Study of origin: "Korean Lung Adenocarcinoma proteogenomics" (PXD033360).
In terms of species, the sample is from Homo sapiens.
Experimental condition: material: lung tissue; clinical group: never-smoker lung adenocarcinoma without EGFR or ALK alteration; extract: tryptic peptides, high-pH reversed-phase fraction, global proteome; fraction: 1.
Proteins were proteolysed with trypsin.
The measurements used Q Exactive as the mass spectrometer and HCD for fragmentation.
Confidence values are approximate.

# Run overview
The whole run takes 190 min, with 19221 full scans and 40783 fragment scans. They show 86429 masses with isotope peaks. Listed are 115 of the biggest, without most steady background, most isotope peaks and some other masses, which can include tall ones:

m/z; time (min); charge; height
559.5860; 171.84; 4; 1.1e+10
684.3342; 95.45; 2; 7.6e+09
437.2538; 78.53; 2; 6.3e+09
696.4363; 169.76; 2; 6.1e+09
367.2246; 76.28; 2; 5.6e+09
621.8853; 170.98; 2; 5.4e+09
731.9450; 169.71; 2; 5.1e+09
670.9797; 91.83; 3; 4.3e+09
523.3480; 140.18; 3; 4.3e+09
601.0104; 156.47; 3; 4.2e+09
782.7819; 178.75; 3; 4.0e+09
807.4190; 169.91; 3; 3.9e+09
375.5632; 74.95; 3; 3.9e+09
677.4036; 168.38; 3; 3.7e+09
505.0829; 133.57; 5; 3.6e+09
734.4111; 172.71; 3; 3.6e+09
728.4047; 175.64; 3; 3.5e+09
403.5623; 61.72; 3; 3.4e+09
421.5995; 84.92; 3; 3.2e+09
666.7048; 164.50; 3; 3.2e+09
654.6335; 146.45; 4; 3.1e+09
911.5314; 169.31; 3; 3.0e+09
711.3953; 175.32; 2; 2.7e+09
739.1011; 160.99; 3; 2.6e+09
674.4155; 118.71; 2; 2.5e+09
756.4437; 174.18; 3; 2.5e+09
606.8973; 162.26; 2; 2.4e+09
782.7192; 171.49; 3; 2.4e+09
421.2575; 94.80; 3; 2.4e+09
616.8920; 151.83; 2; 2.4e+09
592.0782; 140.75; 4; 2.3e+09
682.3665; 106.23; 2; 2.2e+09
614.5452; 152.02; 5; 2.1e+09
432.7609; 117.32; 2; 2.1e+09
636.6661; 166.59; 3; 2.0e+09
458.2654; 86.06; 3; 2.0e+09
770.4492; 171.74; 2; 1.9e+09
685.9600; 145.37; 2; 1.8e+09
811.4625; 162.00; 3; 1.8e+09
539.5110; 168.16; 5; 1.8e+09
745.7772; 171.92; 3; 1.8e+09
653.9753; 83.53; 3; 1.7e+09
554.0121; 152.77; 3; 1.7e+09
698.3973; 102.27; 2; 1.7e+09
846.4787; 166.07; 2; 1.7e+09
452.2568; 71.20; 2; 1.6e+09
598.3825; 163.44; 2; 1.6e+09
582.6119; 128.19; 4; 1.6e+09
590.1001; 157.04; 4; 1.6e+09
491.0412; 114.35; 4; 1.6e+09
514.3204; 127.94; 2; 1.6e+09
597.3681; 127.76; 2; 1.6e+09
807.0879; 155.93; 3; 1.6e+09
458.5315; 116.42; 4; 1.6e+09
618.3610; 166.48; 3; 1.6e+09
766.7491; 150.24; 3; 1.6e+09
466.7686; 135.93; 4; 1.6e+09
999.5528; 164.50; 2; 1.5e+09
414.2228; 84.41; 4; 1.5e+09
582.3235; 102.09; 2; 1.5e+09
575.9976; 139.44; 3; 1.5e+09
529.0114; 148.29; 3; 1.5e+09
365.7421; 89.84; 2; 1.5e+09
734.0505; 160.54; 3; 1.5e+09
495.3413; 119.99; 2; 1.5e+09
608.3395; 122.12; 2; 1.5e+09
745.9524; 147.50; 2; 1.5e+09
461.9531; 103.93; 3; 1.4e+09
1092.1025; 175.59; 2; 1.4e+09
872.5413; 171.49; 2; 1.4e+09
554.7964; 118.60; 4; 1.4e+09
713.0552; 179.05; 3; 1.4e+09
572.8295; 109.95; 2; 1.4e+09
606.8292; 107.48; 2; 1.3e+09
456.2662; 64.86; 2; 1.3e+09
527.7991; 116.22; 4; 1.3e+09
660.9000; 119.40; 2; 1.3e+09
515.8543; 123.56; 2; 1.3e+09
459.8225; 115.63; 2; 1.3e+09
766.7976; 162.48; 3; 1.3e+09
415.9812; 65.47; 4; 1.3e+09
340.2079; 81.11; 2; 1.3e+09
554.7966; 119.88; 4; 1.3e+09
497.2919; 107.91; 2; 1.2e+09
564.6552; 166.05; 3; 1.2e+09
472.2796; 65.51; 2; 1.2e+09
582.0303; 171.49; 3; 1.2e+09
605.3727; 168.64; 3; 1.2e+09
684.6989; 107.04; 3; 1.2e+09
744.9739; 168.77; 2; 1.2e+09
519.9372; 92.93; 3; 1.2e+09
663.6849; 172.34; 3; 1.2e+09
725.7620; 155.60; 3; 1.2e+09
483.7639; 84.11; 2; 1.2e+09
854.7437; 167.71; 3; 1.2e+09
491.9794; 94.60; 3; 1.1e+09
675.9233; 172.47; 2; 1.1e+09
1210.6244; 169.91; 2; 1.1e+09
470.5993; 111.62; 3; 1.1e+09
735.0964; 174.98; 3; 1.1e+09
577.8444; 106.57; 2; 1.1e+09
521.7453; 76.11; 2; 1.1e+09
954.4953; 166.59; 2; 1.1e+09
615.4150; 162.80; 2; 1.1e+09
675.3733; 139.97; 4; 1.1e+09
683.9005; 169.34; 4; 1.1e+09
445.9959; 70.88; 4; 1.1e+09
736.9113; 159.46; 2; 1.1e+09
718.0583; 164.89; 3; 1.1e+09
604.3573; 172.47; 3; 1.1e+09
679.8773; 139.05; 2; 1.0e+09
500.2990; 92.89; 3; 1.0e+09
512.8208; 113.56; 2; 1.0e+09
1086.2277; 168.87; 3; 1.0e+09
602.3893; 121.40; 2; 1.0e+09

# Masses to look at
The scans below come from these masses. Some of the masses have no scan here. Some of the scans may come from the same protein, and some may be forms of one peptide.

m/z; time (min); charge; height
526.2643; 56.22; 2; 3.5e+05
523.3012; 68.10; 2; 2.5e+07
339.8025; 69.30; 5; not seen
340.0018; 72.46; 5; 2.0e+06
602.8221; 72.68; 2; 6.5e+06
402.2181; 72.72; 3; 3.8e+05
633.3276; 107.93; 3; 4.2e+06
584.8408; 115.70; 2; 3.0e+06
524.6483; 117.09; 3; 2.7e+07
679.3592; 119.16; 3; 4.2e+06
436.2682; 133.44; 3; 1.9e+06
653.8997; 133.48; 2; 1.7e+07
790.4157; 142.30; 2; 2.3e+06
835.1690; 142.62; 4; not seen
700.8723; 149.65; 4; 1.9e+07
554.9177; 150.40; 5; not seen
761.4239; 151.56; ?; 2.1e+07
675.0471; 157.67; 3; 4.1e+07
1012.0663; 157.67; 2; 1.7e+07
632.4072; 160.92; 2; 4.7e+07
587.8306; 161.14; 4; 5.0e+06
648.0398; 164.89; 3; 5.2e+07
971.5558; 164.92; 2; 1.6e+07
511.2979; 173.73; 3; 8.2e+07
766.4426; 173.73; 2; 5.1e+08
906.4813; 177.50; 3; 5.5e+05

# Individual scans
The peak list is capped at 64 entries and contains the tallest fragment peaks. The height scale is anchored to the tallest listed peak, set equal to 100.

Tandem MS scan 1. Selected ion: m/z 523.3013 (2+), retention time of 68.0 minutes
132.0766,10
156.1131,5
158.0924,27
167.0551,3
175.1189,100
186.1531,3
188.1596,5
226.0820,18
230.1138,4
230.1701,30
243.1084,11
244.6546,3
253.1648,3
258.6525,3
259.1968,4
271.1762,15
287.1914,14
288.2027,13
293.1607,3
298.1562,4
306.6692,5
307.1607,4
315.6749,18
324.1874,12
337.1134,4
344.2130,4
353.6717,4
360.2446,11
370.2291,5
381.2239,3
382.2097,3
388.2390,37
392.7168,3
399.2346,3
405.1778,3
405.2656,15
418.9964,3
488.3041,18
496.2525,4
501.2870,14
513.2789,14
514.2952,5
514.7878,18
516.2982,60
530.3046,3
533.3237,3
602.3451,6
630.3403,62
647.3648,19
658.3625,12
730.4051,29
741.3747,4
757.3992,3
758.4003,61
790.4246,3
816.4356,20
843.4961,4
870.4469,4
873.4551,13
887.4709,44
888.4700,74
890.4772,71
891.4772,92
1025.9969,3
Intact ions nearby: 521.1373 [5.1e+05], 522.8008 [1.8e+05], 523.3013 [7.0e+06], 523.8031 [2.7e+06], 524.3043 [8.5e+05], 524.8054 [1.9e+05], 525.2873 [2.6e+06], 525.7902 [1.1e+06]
Candidates, best first:
#1 [+229.1629]-GTQNQLR, 99%
Explained peaks: 158.0924 y_1-NH3, 175.1189 y_1, 230.1138 internal TQ, 230.1701 tag ion, 243.1084 internal QN, 259.1968 a_1, 271.1762 y_2-NH3, 287.1914 b_1, 288.2027 y_2, 360.2446 a_2, 370.2291 b_2-H2O, 388.2390 b_2, 399.2346 y_3-NH3, 488.3041 a_3, 513.2789 y_4-NH3, 514.2952 p-H2O 2+, 514.7878 p-NH3 2+, 516.2982 b_3, 530.3046 y_4, 602.3451 a_4, 630.3403 b_4, 658.3625 y_5, 730.4051 a_5, 741.3747 b_5-NH3, 758.4003 b_5

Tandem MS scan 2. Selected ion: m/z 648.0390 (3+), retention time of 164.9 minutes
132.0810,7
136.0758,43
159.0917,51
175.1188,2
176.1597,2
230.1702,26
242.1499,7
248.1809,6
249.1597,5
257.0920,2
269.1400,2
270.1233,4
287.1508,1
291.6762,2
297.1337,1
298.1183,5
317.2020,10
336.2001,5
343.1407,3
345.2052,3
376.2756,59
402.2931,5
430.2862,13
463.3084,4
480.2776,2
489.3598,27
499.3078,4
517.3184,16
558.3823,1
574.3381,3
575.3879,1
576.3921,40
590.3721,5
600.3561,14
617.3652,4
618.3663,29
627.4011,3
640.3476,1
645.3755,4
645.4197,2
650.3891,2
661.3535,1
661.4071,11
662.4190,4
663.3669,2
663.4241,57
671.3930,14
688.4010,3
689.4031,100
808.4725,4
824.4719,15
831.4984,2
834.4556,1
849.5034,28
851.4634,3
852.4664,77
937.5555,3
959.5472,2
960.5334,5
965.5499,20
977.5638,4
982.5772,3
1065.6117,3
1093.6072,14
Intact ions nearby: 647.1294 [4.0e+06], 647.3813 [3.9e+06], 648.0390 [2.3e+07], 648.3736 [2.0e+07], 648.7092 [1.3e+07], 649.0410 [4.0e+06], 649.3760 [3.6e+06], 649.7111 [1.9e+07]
Candidates, best first:
#1 [+229.1629]-SISTAYLQWSSLK[+229.1629], 99%
Explained peaks: 136.0758 imm Y, 159.0917 imm W, 230.1702 tag ion, 242.1499 internal LQ, 317.2020 b_1, 376.2756 y_1, 402.2931 a_2, 430.2862 b_2, 480.2776 y_6-H2O 2+, 489.3598 y_2, 499.3078 b_3-H2O, 517.3184 b_3, 558.3823 y_3-H2O, 576.3921 y_3, 590.3721 a_4, 600.3561 b_4-H2O, 618.3663 b_4, 645.4197 y_4-H2O, 661.4071 a_5, 663.4241 y_4, 671.3930 b_5-H2O, 689.4031 b_5, 824.4719 a_6, 831.4984 y_5-H2O, 834.4556 b_6-H2O, 849.5034 y_5, 852.4664 b_6, 937.5555 a_7, 959.5472 y_6-H2O, 960.5334 y_6-NH3, 965.5499 b_7, 977.5638 y_6, 1065.6117 a_8, 1093.6072 b_8

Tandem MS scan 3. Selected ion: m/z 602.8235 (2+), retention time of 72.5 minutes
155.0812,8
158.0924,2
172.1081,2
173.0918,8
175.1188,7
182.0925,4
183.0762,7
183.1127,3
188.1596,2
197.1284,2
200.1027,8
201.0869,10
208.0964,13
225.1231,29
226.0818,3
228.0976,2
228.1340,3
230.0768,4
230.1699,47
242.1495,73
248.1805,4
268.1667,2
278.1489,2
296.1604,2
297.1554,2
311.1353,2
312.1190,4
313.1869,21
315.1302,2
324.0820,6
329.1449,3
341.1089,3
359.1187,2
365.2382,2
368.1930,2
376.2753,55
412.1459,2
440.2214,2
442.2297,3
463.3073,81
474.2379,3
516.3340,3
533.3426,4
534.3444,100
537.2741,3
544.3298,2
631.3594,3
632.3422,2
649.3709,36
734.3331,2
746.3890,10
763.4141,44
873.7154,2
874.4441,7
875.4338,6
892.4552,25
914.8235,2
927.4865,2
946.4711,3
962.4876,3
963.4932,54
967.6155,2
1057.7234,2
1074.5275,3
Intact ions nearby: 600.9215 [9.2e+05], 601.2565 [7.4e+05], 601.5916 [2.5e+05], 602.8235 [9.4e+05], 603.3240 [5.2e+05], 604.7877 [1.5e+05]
Candidates, best first:
#1 LQAENDASK[+229.1629], 99%
Explained peaks: 172.1081 internal QA-CO, 173.0918 internal AE-CO, 183.0762 internal AE-H2O, 200.1027 internal QA, 201.0869 internal AE, 225.1231 b_2-NH3, 230.0768 internal ND, 230.1699 tag ion, 242.1495 b_2, 296.1604 b_3-NH3, 311.1353 internal QAE-H2O, 313.1869 b_3, 315.1302 internal AEN, 329.1449 internal QAE, 341.1089 internal END-H2O, 359.1187 internal END, 376.2753 y_1, 442.2297 b_4, 463.3073 y_2, 516.3340 y_3-H2O, 534.3444 y_3, 537.2741 y_8-H2O 2+, 631.3594 y_4-H2O, 632.3422 y_4-NH3, 649.3709 y_4, 746.3890 y_5-NH3, 763.4141 y_5, 874.4441 y_6-H2O, 875.4338 y_6-NH3, 892.4552 y_6, 946.4711 y_7-NH3, 963.4932 y_7, 1074.5275 y_8-NH3

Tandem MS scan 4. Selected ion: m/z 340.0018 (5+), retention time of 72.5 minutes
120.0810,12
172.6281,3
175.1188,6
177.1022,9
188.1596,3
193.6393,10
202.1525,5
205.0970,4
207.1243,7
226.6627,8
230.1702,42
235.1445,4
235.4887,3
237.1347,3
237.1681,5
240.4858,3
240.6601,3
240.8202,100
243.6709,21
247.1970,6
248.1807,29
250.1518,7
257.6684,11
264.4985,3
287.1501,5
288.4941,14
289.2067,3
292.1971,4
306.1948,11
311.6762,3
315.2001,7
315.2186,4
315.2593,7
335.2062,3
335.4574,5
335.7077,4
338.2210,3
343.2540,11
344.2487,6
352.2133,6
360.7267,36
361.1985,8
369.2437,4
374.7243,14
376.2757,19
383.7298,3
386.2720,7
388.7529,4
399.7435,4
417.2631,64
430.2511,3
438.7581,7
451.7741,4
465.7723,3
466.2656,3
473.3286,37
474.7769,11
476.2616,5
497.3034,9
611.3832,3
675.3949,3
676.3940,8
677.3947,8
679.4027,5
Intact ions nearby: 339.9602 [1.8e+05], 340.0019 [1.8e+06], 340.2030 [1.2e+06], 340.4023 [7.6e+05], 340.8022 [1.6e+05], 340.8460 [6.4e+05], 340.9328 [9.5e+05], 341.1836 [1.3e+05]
Candidates, best first:
#1 [+229.1629]-RQPHN[+0.9840]GFRPK[+229.1629], 99%
Explained peaks: 120.0810 imm F, 193.6393 b_1 2+, 230.1702 tag ion, 237.1681 y_2 2+, 250.1518 b_4 3+, 257.6684 b_2 2+, 288.4941 b_5 3+, 306.1948 b_3 2+, 315.2186 y_3 2+, 361.1985 internal GFR, 374.7243 b_4 2+, 376.2757 y_1, 386.2720 b_1, 388.7529 y_4 2+, 417.2631 y_5 2+, 466.2656 y_6-NH3 2+, 473.3286 y_2, 474.7769 y_6 2+, 497.3034 b_2-NH3, 611.3832 b_3

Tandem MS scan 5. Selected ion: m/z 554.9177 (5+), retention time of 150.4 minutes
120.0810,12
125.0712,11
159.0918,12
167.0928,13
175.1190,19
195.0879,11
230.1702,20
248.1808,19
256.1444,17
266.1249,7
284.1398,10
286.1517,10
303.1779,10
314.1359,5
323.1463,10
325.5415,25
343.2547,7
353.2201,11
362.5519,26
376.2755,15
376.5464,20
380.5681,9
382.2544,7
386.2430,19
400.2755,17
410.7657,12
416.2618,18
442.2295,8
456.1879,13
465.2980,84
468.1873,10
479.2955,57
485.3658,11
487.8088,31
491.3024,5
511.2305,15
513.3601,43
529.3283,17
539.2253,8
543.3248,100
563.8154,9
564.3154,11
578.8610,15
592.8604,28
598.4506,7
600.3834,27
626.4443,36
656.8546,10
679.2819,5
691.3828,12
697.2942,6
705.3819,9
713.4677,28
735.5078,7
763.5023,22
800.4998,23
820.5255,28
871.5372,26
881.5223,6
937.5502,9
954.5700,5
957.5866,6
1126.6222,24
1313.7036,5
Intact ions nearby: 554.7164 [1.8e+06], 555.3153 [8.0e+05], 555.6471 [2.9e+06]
Candidates, best first:
#1 [+229.1629]-IGLIHGHQVIPWGDM[+15.9949]ASLALLQR, 90%
Explained peaks: 159.0918 imm W, 167.0928 internal HG-CO, 175.1190 y_1, 195.0879 internal HG, 230.1702 tag ion, 256.1444 internal PW-CO, 266.1249 internal HQ, 284.1398 internal PW, 286.1517 y_2-NH3, 303.1779 y_2, 323.1463 internal GHQ, 343.2547 b_1, 362.5519 b_8 3+, 382.2544 b_5 2+, 400.2755 b_2, 410.7657 b_6 2+, 416.2618 y_3, 456.1879 internal PWGD, 479.2955 b_7 2+, 485.3658 a_3, 513.3601 b_3, 543.3248 b_8 2+, 592.8604 b_9 2+, 598.4506 a_4, 600.3834 y_5, 626.4443 b_4, 713.4677 y_6, 735.5078 a_5, 763.5023 b_5, 800.4998 y_7, 820.5255 b_6, 871.5372 y_8, 954.5700 y_9-CH4SO, 957.5866 b_7, 1126.6222 y_11-CH4SO

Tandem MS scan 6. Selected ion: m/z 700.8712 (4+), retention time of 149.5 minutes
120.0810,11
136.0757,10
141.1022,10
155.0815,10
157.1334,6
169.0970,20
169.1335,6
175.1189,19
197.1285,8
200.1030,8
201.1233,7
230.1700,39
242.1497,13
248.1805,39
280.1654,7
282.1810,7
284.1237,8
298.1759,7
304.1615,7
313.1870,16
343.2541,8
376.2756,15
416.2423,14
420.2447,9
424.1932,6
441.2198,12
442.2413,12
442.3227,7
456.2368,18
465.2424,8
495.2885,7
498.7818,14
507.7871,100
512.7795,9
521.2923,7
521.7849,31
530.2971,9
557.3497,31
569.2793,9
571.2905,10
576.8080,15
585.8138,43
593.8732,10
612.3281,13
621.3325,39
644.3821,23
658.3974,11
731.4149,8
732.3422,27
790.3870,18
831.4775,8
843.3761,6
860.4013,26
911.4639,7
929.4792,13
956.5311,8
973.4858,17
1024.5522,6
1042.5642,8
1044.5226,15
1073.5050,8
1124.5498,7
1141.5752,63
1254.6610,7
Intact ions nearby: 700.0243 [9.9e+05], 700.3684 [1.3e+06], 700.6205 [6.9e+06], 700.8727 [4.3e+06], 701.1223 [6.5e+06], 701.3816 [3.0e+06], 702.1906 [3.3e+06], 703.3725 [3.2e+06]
Candidates, best first:
#1 [+229.1629]-LVDSSM[+15.9949]DIQAIQLPALQYQHER, 99%
Explained peaks: 136.0757 imm Y, 175.1189 y_1, 230.1700 tag ion, 282.1810 internal LPA, 304.1615 y_2, 313.1870 internal IQA, 343.2541 b_1, 424.1932 y_3-NH3, 441.2198 y_3, 442.3227 b_2, 557.3497 b_3, 569.2793 y_4, 571.2905 y_9 2+, 644.3821 b_4, 731.4149 b_5, 732.3422 y_5, 843.3761 y_6-NH3, 860.4013 y_6, 929.4792 b_7-CH4SO, 973.4858 y_7, 1042.5642 b_8-CH4SO, 1044.5226 y_8, 1124.5498 y_9-NH3, 1141.5752 y_9, 1254.6610 y_10

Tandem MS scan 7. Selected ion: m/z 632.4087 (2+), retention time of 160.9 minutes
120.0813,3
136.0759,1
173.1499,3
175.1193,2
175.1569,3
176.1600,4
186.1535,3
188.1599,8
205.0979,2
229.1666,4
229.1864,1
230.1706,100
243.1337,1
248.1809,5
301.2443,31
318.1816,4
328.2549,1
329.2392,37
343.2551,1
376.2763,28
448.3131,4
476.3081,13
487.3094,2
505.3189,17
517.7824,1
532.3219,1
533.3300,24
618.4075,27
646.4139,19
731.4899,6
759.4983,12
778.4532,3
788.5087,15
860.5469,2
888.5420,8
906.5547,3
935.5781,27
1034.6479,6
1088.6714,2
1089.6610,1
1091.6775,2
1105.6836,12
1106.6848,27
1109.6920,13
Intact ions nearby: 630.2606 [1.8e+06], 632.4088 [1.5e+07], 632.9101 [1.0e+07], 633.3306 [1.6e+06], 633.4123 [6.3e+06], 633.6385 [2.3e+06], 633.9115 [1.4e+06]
Candidates, best first:
#1 [+229.1629]-VFGILEK[+229.1629], 99%
Explained peaks: 120.0813 imm F, 205.0979 internal FG, 230.1706 tag ion, 243.1337 internal LE, 301.2443 a_1, 318.1816 internal FGI, 329.2392 b_1, 376.2763 y_1, 448.3131 a_2, 476.3081 b_2, 487.3094 y_2-H2O, 505.3189 y_2, 533.3300 b_3, 618.4075 y_3, 646.4139 b_4, 731.4899 y_4, 759.4983 b_5, 788.5087 y_5, 860.5469 a_6, 888.5420 b_6, 935.5781 y_6

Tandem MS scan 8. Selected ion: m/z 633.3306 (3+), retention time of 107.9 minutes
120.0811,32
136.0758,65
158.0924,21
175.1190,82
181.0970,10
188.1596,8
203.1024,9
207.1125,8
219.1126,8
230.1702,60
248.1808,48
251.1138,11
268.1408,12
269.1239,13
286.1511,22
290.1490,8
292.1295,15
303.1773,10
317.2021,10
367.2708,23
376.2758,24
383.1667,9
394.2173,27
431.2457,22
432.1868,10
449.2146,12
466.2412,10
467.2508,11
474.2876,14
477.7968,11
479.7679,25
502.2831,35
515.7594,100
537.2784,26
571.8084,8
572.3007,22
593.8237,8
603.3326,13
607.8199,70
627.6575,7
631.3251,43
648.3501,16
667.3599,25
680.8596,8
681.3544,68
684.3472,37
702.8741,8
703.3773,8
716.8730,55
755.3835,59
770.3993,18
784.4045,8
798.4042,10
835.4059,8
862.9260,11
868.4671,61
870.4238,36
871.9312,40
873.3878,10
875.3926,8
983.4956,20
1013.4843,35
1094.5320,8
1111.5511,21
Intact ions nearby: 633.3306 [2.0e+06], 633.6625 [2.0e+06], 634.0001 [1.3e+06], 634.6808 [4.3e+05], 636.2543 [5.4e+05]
Candidates, best first: unknown

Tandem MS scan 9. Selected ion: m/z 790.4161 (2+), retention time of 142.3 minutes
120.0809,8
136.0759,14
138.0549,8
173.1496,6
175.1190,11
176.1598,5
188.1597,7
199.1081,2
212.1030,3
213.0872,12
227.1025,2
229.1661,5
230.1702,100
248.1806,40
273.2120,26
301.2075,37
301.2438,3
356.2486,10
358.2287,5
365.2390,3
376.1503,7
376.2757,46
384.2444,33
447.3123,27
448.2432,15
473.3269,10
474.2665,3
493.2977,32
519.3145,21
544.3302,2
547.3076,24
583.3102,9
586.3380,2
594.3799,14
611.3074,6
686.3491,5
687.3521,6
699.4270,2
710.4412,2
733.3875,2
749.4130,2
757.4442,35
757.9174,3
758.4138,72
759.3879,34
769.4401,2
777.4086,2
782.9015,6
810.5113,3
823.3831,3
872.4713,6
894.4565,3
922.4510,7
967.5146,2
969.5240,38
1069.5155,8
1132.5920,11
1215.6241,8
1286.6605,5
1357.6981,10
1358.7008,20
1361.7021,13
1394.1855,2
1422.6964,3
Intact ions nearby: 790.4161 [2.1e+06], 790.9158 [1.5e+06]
Candidates, best first:
#1 [+229.1629]-AM[+15.9949]YPDYFAK[+229.1629], 99%
Explained peaks: 120.0809 imm F, 136.0759 imm Y, 230.1702 tag ion, 273.2120 a_1, 301.2075 b_1, 376.1503 internal YPD, 376.2757 y_1, 384.2444 b_2-CH4SO, 447.3123 y_2, 448.2432 b_2, 547.3076 b_3-CH4SO, 583.3102 a_3, 594.3799 y_3, 611.3074 b_3, 757.4442 y_4, 758.4138 p-CH4SO 2+, 759.3879 b_5-CH4SO, 823.3831 b_5, 872.4713 y_5, 922.4510 b_6-CH4SO, 969.5240 y_6, 1069.5155 b_7-CH4SO, 1132.5920 y_7, 1215.6241 y_8-CH4SO

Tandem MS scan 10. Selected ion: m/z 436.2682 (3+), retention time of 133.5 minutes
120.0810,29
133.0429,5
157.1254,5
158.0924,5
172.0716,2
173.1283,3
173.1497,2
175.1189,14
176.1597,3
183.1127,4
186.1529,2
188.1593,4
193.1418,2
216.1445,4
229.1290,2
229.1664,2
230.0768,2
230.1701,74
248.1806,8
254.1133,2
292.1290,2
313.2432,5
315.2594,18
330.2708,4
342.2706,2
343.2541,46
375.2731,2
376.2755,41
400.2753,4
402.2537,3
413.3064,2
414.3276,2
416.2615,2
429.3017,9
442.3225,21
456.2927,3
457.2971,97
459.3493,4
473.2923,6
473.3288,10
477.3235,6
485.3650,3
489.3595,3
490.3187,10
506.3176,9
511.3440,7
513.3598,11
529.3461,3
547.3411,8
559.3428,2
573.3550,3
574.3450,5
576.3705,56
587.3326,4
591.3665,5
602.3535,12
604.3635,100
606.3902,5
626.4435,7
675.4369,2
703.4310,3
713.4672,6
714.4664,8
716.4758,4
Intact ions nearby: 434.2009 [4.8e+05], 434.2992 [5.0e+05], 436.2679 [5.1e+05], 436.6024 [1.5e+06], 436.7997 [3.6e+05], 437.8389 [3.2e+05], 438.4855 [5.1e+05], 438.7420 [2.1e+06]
Candidates, best first:
#1 [+229.1629]-INFVGGNK[+229.1629], 99%
Explained peaks: 120.0810 imm F, 172.0716 internal GN, 230.1701 tag ion, 315.2594 a_1, 343.2541 b_1, 376.2755 y_1, 429.3017 a_2, 457.2971 b_2, 473.2923 y_2-NH3, 490.3187 y_2, 547.3411 y_3, 576.3705 a_3, 587.3326 b_3-NH3, 604.3635 b_3, 675.4369 a_4, 703.4310 b_4

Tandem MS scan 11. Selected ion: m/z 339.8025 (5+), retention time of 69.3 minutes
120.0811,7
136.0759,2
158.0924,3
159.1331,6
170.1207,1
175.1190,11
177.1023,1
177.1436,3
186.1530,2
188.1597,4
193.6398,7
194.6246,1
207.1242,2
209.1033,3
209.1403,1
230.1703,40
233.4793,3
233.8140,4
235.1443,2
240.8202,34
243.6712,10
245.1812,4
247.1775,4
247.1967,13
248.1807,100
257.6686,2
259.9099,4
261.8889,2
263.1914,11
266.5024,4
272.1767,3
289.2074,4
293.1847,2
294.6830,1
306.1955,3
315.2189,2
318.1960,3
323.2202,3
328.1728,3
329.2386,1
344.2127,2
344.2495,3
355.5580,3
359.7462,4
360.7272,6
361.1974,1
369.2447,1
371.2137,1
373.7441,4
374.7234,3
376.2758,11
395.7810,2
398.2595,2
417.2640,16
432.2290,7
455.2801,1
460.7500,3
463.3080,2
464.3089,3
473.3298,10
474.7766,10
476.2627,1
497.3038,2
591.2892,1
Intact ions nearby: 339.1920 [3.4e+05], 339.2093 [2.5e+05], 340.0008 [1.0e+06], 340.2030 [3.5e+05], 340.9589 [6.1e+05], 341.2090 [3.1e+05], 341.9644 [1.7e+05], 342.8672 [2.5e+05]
Relative to scan 4, the neutral mass is about 1.00 Da lighter. The peaks in common include that scan's b_1 2+, b_2 2+, b_3 2+, b_4 2+, y_1, y_2, y_3 2+ and y_5 2+.
Candidates, best first:
#1 [+229.1629]-RQPHNGFRPK[+229.1629], 90%
Explained peaks: 120.0811 imm F, 193.6398 b_1 2+, 230.1703 tag ion, 257.6686 b_2 2+, 306.1955 b_3 2+, 315.2189 y_3 2+, 374.7234 b_4 2+, 376.2758 y_1, 417.2640 y_5 2+, 473.3298 y_2, 497.3038 b_2-NH3

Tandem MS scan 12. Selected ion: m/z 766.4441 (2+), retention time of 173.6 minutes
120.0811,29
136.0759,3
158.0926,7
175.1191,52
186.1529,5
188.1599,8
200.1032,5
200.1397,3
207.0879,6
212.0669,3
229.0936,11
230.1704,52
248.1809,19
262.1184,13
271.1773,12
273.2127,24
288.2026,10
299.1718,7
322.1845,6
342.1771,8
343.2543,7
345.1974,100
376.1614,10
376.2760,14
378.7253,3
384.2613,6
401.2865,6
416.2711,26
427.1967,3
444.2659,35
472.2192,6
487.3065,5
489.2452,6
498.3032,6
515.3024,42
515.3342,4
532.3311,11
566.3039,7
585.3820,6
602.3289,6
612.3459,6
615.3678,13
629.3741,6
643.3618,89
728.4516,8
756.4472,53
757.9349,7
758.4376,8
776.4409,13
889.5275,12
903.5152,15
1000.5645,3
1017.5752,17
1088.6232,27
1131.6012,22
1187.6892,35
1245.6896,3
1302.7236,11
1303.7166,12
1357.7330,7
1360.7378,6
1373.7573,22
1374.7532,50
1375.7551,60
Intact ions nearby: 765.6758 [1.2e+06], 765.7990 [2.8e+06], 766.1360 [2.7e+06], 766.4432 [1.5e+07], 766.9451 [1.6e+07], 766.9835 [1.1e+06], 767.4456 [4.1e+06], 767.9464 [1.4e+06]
Candidates, best first:
#1 [+229.1629]-DVAQIFNNILR, 99%
Explained peaks: 120.0811 imm F, 158.0926 y_1-NH3, 175.1191 y_1, 200.1032 internal AQ, 229.0936 internal NN, 230.1704 tag ion, 262.1184 internal FN, 271.1773 y_2-NH3, 288.2026 y_2, 299.1718 internal VAQ, 342.1771 internal NNI, 345.1974 b_1, 376.1614 internal FNN, 384.2613 y_3-NH3, 401.2865 y_3, 416.2711 a_2, 444.2659 b_2, 487.3065 a_3, 489.2452 internal IFNN, 498.3032 y_4-NH3, 515.3024 b_3, 515.3342 y_4, 612.3459 y_5-NH3, 615.3678 a_4, 629.3741 y_5, 643.3618 b_4, 728.4516 a_5, 756.4472 b_5, 757.9349 p-NH3 2+, 758.4376 p-NH3 2+ 13C, 776.4409 y_6, 889.5275 y_7, 903.5152 b_6, 1000.5645 y_8-NH3, 1088.6232 y_9, 1131.6012 b_8, 1187.6892 y_10

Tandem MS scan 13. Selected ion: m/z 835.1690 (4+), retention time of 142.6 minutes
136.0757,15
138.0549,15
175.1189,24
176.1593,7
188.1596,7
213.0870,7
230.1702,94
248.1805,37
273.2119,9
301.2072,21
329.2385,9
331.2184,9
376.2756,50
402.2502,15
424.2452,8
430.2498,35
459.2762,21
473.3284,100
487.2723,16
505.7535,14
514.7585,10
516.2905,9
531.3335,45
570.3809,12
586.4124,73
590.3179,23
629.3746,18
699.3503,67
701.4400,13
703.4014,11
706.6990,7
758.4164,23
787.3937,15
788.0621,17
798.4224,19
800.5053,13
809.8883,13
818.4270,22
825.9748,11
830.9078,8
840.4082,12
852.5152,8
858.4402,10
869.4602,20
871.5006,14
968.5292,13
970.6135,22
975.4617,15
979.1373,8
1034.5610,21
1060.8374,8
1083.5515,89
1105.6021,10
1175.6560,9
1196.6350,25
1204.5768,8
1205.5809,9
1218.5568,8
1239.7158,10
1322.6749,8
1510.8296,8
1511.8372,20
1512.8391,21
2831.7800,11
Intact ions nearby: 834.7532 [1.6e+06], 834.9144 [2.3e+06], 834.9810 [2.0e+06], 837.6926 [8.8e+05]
Candidates, best first:
#1 [+229.1629]-TQMLDQEELLASTRRDQDNMQAELNR via the M+3 peak, 90%
Explained peaks: 175.1189 y_1, 230.1702 tag ion, 331.2184 b_1, 402.2502 y_3, 459.2762 b_2, 590.3179 b_3, 703.4014 b_4, 787.3937 b_18 3+, 818.4270 b_5, 975.4617 y_8, 1204.5768 b_8, 1205.5809 b_8 13C, 1218.5568 y_10

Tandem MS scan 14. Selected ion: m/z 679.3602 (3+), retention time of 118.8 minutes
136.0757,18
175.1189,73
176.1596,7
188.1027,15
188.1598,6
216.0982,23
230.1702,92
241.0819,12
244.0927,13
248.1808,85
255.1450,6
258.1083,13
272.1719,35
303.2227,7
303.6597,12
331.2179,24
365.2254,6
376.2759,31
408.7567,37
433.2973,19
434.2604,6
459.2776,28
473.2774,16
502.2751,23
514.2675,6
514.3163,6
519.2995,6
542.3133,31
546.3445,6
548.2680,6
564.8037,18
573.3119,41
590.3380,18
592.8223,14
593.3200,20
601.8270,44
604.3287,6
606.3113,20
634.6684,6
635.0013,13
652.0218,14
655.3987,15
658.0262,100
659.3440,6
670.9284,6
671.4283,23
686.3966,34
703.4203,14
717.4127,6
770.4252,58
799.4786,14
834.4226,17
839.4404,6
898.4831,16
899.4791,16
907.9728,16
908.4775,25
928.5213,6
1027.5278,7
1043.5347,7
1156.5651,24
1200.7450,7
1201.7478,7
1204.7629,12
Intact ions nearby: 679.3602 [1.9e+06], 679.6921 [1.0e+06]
Candidates, best first:
#1 [+229.1629]-TQM[+15.9949]LDQEELLASTRR, 99%
Explained peaks: 175.1189 y_1, 230.1702 tag ion, 303.2227 a_1, 331.2179 b_1, 408.7567 y_7 2+, 459.2776 b_2, 473.2774 y_8 2+, 502.2751 y_4-NH3, 519.2995 y_4, 542.3133 b_3-CH4SO, 573.3119 y_5-NH3, 590.3380 y_5, 592.8223 y_10-H2O 2+, 593.3200 y_10-NH3 2+, 601.8270 y_10 2+, 606.3113 b_3, 655.3987 b_4-CH4SO, 658.0262 p-CH4SO 3+, 659.3440 y_11 2+, 686.3966 y_6-NH3, 703.4203 y_6, 770.4252 b_5-CH4SO, 799.4786 y_7-NH3, 834.4226 b_5, 898.4831 b_6-CH4SO, 899.4791 b_6-CH4SO 13C, 928.5213 y_8-NH3, 1027.5278 b_7-CH4SO, 1156.5651 b_8-CH4SO

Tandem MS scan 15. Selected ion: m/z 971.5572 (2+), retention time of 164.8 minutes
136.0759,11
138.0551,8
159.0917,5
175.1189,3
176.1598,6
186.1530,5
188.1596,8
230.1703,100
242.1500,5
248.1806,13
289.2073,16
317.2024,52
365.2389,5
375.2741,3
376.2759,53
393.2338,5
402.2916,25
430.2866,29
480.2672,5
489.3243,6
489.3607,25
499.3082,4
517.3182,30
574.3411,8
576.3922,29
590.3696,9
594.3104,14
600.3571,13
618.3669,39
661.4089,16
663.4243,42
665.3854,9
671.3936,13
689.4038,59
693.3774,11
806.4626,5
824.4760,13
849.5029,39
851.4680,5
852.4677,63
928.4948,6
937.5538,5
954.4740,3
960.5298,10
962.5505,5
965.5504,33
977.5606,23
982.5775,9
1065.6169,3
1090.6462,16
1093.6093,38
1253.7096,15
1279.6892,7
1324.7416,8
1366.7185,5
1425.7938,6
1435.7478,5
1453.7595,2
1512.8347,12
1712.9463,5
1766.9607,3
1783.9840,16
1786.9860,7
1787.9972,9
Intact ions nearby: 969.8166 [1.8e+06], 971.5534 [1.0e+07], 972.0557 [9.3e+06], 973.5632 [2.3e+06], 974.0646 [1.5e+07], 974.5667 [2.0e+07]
Same neutral mass as scan 2, in a different charge state and at about the same time. Shared peaks include scan 2's b_7, b_8, y_1, y_2, y_3, y_4, y_5 and y_6.
Candidates, best first:
#1 [+229.1629]-SISTAYLQWSSLK[+229.1629], 99%
Explained peaks: 136.0759 imm Y, 159.0917 imm W, 230.1703 tag ion, 242.1500 internal LQ, 289.2073 a_1, 317.2024 b_1, 376.2759 y_1, 402.2916 a_2, 430.2866 b_2, 489.3243 a_3, 489.3607 y_2, 499.3082 b_3-H2O, 517.3182 b_3, 576.3922 y_3, 590.3696 a_4, 600.3571 b_4-H2O, 618.3669 b_4, 661.4089 a_5, 663.4243 y_4, 671.3936 b_5-H2O, 689.4038 b_5, 824.4760 a_6, 849.5029 y_5, 852.4677 b_6, 937.5538 a_7, 960.5298 y_6-NH3, 962.5505 p-H2O 2+, 965.5504 b_7, 977.5606 y_6, 1065.6169 a_8, 1090.6462 y_7, 1093.6093 b_8, 1253.7096 y_8, 1279.6892 b_9, 1324.7416 y_9, 1366.7185 b_10, 1425.7938 y_10, 1435.7478 b_11-H2O, 1453.7595 b_11, 1512.8347 y_11

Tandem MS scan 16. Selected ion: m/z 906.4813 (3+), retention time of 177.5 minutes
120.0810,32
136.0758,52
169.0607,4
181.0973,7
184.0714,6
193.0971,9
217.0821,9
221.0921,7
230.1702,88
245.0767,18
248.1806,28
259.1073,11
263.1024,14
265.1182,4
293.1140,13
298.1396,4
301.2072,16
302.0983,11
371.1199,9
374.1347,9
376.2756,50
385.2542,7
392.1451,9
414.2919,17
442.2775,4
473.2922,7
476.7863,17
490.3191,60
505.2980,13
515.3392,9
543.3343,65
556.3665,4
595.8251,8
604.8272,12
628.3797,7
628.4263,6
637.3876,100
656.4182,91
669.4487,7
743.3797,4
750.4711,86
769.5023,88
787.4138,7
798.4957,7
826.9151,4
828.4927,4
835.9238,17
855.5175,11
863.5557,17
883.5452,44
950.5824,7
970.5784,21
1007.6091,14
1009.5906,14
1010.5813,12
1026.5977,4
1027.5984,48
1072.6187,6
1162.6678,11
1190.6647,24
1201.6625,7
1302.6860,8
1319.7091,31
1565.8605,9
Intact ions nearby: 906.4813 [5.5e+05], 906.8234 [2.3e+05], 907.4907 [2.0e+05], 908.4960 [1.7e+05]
Candidates, best first:
#1 [+229.1629]-ALELLNSGYEFDEGSIIFNK[+229.1629], 99%
Explained peaks: 120.0810 imm F, 136.0758 imm Y, 193.0971 internal GY-CO, 217.0821 internal DE-CO, 221.0921 internal GY, 230.1702 tag ion, 245.0767 internal DE, 263.1024 internal FD, 265.1182 internal YE-CO, 293.1140 internal YE, 301.2072 b_1, 302.0983 internal DEG, 374.1347 internal EFD-H2O, 376.2756 y_1, 392.1451 internal EFD, 414.2919 b_2, 473.2922 y_2-NH3, 490.3191 y_2, 515.3392 a_3, 543.3343 b_3, 628.4263 a_4, 637.3876 y_3, 656.4182 b_4, 750.4711 y_4, 769.5023 b_5, 863.5557 y_5, 883.5452 b_6, 950.5824 y_6, 970.5784 b_7, 1007.6091 y_7, 1009.5906 b_8-H2O, 1010.5813 b_8-NH3, 1027.5984 b_8, 1162.6678 a_9, 1190.6647 b_9, 1302.6860 b_10-NH3, 1319.7091 b_10

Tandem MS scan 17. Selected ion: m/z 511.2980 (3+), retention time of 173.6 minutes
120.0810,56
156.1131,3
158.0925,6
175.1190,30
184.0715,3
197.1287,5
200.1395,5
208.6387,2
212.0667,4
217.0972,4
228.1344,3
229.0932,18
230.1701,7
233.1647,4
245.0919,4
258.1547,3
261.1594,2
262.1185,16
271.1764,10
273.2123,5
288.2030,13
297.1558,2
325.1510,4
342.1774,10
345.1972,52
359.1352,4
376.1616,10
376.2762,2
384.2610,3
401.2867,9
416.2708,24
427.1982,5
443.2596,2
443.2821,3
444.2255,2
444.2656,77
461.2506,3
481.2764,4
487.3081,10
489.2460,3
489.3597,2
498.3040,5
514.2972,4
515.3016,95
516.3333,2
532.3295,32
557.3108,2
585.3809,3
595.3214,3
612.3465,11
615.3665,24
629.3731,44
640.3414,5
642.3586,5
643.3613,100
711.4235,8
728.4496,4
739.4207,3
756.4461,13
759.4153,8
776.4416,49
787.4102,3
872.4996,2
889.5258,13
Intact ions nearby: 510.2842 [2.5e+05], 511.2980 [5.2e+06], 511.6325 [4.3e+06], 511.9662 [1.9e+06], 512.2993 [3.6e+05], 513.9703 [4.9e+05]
The same neutral mass as scan 12, at another charge and at about the same time. The peaks in common include scan 12's b_4, b_5, y_1, y_2, y_3, y_5, y_6 and y_7.
Candidates, best first:
#1 [+229.1629]-DVAQIFNNILR, 99%
Explained peaks: 120.0810 imm F, 158.0925 y_1-NH3, 175.1190 y_1, 200.1395 internal NI-CO, 228.1344 internal NI, 229.0932 internal NN, 230.1701 tag ion, 233.1647 internal IF-CO, 261.1594 internal IF, 262.1185 internal FN, 271.1764 y_2-NH3, 288.2030 y_2, 342.1774 internal NNI, 345.1972 b_1, 376.1616 internal FNN, 384.2610 y_3-NH3, 401.2867 y_3, 416.2708 a_2, 444.2656 b_2, 487.3081 a_3, 489.2460 internal IFNN, 498.3040 y_4-NH3, 515.3016 b_3, 612.3465 y_5-NH3, 615.3665 a_4, 629.3731 y_5, 643.3613 b_4, 728.4496 a_5, 739.4207 b_5-NH3, 756.4461 b_5, 759.4153 y_6-NH3, 776.4416 y_6, 872.4996 y_7-NH3, 889.5258 y_7

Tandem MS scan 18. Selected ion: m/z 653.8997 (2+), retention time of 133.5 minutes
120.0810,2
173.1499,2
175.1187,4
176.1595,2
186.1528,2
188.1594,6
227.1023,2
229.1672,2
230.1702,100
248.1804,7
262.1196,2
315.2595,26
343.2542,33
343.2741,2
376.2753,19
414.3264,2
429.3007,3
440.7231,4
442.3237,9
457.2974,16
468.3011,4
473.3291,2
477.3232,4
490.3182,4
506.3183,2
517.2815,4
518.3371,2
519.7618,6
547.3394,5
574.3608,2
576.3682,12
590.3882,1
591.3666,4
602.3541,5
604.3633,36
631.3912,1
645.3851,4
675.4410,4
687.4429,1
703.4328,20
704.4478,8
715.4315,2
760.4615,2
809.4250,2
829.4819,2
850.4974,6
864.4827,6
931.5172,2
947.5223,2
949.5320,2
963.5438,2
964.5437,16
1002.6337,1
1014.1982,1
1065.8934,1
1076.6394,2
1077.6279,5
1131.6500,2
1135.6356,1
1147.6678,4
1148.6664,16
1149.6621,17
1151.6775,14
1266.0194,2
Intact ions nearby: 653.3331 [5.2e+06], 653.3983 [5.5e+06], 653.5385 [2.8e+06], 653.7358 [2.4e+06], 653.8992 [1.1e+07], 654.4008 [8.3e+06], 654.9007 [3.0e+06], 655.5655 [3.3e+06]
Same neutral mass as scan 10, in a different charge state and at about the same time. The peaks in common include scan 10's b_1, b_2, b_3, b_4, y_1, y_2 and y_3.
Candidates, best first:
#1 [+229.1629]-INFVGGNK[+229.1629], 99%
Explained peaks: 120.0810 imm F, 230.1702 tag ion, 262.1196 internal NF, 315.2595 a_1, 343.2542 b_1, 376.2753 y_1, 429.3007 a_2, 457.2974 b_2, 490.3182 y_2, 547.3394 y_3, 576.3682 a_3, 604.3633 b_3, 645.3851 p-NH3 2+, 675.4410 a_4, 703.4328 b_4, 760.4615 b_5, 850.4974 y_6, 931.5172 b_7, 947.5223 y_7-NH3, 964.5437 y_7

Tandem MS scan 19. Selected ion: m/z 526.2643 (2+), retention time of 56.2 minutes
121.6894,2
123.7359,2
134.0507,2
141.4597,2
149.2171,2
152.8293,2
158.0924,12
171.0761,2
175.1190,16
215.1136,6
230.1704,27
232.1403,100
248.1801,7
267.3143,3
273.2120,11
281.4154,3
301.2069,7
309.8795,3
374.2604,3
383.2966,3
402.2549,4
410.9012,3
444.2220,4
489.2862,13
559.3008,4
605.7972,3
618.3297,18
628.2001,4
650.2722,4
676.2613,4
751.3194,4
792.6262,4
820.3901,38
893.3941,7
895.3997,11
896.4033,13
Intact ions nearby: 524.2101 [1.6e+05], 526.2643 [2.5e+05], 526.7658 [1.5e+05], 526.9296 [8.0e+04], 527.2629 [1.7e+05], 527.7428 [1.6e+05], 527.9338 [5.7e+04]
Candidates, best first:
#1 [+229.1629]-ATSESDGR, 99%
Explained peaks: 158.0924 y_1-NH3, 175.1190 y_1, 215.1136 y_2-NH3, 230.1704 tag ion, 232.1403 y_2, 273.2120 a_1, 301.2069 b_1, 374.2604 a_2, 402.2549 b_2, 489.2862 b_3, 618.3297 b_4, 650.2722 y_6, 751.3194 y_7, 820.3901 b_6

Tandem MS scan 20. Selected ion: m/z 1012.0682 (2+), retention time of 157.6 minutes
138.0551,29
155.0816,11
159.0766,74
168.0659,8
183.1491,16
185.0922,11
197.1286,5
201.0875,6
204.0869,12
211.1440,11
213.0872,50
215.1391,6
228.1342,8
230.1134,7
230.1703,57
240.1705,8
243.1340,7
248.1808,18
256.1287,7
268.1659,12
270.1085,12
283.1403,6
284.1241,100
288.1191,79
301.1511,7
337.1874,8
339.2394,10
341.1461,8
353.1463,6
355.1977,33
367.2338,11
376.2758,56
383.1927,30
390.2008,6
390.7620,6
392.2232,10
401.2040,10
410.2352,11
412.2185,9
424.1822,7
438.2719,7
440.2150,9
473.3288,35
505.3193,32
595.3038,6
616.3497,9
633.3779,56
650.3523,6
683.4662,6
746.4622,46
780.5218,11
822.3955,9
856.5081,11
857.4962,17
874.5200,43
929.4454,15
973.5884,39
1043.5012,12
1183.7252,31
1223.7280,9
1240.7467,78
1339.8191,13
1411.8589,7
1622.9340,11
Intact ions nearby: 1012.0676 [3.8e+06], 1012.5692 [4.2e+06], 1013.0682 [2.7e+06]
Candidates, best first:
#1 SAELPDAVGPIVQLQEK[+229.1629], 99%
Explained peaks: 155.0816 internal GP, 159.0766 b_2, 183.1491 internal LP-CO, 185.0922 internal PD-CO, 201.0875 internal AE, 211.1440 internal LP, 213.0872 internal PD, 215.1391 internal EL-CO, 228.1342 internal VQ, 230.1703 tag ion, 243.1340 internal EL, 268.1659 internal GPI, 270.1085 b_3-H2O, 284.1241 internal PDA, 288.1191 b_3, 367.2338 internal VGPI, 376.2758 y_1, 383.1927 b_4-H2O, 401.2040 b_4, 438.2719 internal PIVQ, 440.2150 internal PDAVG, 505.3193 y_2, 616.3497 y_3-NH3, 633.3779 y_3, 746.4622 y_4, 822.3955 b_9-H2O, 856.5081 y_5-H2O, 857.4962 y_5-NH3, 874.5200 y_5, 973.5884 y_6, 1183.7252 y_8, 1223.7280 y_9-NH3, 1240.7467 y_9, 1339.8191 y_10, 1622.9340 y_13

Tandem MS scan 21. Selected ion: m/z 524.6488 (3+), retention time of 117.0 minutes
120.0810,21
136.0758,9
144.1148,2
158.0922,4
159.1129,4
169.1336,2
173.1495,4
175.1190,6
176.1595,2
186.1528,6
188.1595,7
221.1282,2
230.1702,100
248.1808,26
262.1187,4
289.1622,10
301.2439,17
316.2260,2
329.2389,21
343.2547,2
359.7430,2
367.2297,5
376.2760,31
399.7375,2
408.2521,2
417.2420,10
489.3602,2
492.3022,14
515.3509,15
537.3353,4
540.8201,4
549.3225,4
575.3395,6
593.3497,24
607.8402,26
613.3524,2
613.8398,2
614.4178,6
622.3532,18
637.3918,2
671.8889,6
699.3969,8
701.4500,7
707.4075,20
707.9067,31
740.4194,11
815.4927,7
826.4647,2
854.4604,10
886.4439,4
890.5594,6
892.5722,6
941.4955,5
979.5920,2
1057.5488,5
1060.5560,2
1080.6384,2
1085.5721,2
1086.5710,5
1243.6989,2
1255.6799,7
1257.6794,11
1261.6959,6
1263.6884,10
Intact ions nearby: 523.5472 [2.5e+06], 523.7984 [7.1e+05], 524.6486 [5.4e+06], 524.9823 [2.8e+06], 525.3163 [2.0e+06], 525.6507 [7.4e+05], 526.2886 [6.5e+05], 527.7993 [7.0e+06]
Candidates, best first:
#1 [+229.1629]-VYTFNSVRK[+229.1629], 99%
Explained peaks: 120.0810 imm F, 136.0758 imm Y, 230.1702 tag ion, 301.2439 a_1, 316.2260 y_3 2+, 329.2389 b_1, 359.7430 y_4 2+, 376.2760 y_1, 408.2521 y_5-NH3 2+, 492.3022 b_2, 515.3509 y_2-NH3, 540.8201 y_7 2+, 575.3395 b_3-H2O, 593.3497 b_3, 613.3524 y_8-H2O 2+, 613.8398 y_8-NH3 2+, 614.4178 y_3-NH3, 622.3532 y_8 2+, 701.4500 y_4-NH3, 740.4194 b_4, 815.4927 y_5-NH3, 826.4647 a_5, 854.4604 b_5, 941.4955 b_6, 979.5920 y_6, 1080.6384 y_7, 1243.6989 y_8

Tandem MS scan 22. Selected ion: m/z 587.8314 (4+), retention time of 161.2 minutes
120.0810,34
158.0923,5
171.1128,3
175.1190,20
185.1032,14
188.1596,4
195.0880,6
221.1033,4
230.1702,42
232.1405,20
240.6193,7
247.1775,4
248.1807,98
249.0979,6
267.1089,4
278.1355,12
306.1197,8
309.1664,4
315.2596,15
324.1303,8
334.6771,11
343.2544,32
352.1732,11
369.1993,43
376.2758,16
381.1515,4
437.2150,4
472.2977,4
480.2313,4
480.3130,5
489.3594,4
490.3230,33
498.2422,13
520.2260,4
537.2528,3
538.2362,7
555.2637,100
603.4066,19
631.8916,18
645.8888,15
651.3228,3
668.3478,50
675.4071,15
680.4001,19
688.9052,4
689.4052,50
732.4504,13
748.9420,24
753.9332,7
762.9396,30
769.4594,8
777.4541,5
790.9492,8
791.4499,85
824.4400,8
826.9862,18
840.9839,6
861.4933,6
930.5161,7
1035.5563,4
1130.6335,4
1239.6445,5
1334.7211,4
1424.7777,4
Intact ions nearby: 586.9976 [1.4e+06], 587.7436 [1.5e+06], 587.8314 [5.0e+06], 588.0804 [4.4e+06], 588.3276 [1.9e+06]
Candidates, best first:
#1 [+229.1629]-ARIFLEESLSFGVLGEHGR via the M+2 peak, 90%
Explained peaks: 120.0810 imm F, 158.0923 y_1-NH3, 175.1190 y_1, 185.1032 y_3 2+, 230.1702 tag ion, 232.1405 y_2, 240.6193 y_4-H2O 2+, 278.1355 y_5 2+, 306.1197 internal GEH-H2O, 324.1303 internal GEH, 334.6771 y_6 2+, 352.1732 y_3-NH3, 369.1993 y_3, 381.1515 internal GEHG, 437.2150 internal LGEH, 480.2313 y_4-H2O, 498.2422 y_4, 537.2528 y_5-H2O, 538.2362 y_5-NH3, 555.2637 y_5, 651.3228 y_6-NH3, 668.3478 y_6, 824.4400 y_8

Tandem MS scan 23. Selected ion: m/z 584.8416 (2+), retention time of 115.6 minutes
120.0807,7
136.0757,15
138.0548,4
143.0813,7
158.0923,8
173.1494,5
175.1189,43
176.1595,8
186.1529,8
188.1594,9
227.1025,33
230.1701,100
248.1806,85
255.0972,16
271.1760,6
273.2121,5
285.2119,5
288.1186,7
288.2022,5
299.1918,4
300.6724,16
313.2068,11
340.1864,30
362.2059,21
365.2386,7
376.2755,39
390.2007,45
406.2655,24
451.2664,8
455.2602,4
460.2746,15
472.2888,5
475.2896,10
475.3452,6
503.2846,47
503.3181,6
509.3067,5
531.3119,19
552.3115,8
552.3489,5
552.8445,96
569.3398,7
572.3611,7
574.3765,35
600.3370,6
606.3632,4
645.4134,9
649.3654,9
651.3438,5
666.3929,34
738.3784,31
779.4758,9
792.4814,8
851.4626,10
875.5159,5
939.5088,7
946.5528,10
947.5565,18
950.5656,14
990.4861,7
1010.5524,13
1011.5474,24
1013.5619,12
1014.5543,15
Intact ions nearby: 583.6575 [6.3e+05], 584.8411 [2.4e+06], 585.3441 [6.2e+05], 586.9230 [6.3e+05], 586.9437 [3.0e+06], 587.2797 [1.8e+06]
Candidates, best first:
#1 [+229.1629]-C[+57.0215]LPPPSIR, 99%
Explained peaks: 158.0923 y_1-NH3, 175.1189 y_1, 230.1701 tag ion, 271.1760 y_2-NH3, 288.2022 y_2, 362.2059 a_1, 390.2007 b_1, 455.2602 y_4-NH3, 472.2888 y_4, 475.2896 a_2, 503.2846 b_2, 552.3115 y_5-NH3, 569.3398 y_5, 600.3370 b_3, 649.3654 y_6-NH3, 666.3929 y_6, 779.4758 y_7

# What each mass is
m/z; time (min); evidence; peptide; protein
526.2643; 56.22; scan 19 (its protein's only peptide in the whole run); [+229.1629]-ATSESDGR; OSBPL8 (rests on one peptide)
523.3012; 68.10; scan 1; [+229.1629]-GTQNQLR; ZFR
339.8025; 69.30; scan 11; [+229.1629]-RQPHNGFRPK[+229.1629]; SPATS2L
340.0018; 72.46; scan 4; [+229.1629]-RQPHN[+0.9840]GFRPK[+229.1629]; SPATS2L
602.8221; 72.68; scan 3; LQAENDASK[+229.1629]; KIF5B
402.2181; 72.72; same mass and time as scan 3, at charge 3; LQAENDASK[+229.1629]; KIF5B
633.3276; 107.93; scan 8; no label; -
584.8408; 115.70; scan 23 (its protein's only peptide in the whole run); [+229.1629]-C[+57.0215]LPPPSIR; SPTLC1 (rests on one peptide)
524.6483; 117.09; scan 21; [+229.1629]-VYTFNSVRK[+229.1629]; ATP2B4 (or a close relative)
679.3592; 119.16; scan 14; [+229.1629]-TQM[+15.9949]LDQEELLASTRR; KIF5B
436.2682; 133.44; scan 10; [+229.1629]-INFVGGNK[+229.1629]; ZFR
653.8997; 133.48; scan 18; [+229.1629]-INFVGGNK[+229.1629]; ZFR
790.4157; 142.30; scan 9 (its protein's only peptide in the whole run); [+229.1629]-AM[+15.9949]YPDYFAK[+229.1629]; NDUFB9 (rests on one peptide)
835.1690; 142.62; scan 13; [+229.1629]-TQMLDQEELLASTRRDQDNMQAELNR via the M+3 peak; KIF5B
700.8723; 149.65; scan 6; [+229.1629]-LVDSSM[+15.9949]DIQAIQLPALQYQHER; ABCA3
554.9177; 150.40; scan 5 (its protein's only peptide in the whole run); [+229.1629]-IGLIHGHQVIPWGDM[+15.9949]ASLALLQR; VPS29 (rests on one peptide)
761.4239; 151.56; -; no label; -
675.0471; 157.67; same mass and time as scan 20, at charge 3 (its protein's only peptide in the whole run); SAELPDAVGPIVQLQEK[+229.1629]; QKI (rests on one peptide)
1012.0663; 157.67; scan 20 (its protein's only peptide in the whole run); SAELPDAVGPIVQLQEK[+229.1629]; QKI (rests on one peptide)
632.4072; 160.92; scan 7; [+229.1629]-VFGILEK[+229.1629]; ABCA3
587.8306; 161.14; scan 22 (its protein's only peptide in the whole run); [+229.1629]-ARIFLEESLSFGVLGEHGR via the M+2 peak; SPTLC1 (rests on one peptide)
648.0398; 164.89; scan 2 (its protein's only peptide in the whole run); [+229.1629]-SISTAYLQWSSLK[+229.1629]; IGHV5-10-1 (or a close relative) (rests on one peptide)
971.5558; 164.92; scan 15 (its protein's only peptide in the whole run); [+229.1629]-SISTAYLQWSSLK[+229.1629]; IGHV5-10-1 (or a close relative) (rests on one peptide)
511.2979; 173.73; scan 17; [+229.1629]-DVAQIFNNILR; CAB39
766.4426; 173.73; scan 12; [+229.1629]-DVAQIFNNILR; CAB39
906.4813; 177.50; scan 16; [+229.1629]-ALELLNSGYEFDEGSIIFNK[+229.1629]; ATP5F1C

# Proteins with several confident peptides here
- Scans 1, 10 and 18: 2 peptides of Zinc finger RNA-binding protein (ZFR, Q96KR1). These scans cover residues 377-383 and 502-509 of its 1074 residues.
- Scans 3, 13 and 14: 3 peptides of Kinesin-1 heavy chain (KIF5B, P33176). These scans cover residues 451-485 of its 963 residues.
- Scans 6 and 7: 2 peptides of Phospholipid-transporting ATPase ABCA3 (ABCA3, Q99758). These scans cover residues 842-863 and 1662-1668 of its 1704 residues.
- Scans 22 and 23: 2 peptides of Serine palmitoyltransferase 1 (SPTLC1, O15269). These scans cover residues 269-287 and 438-445 of its 473 residues.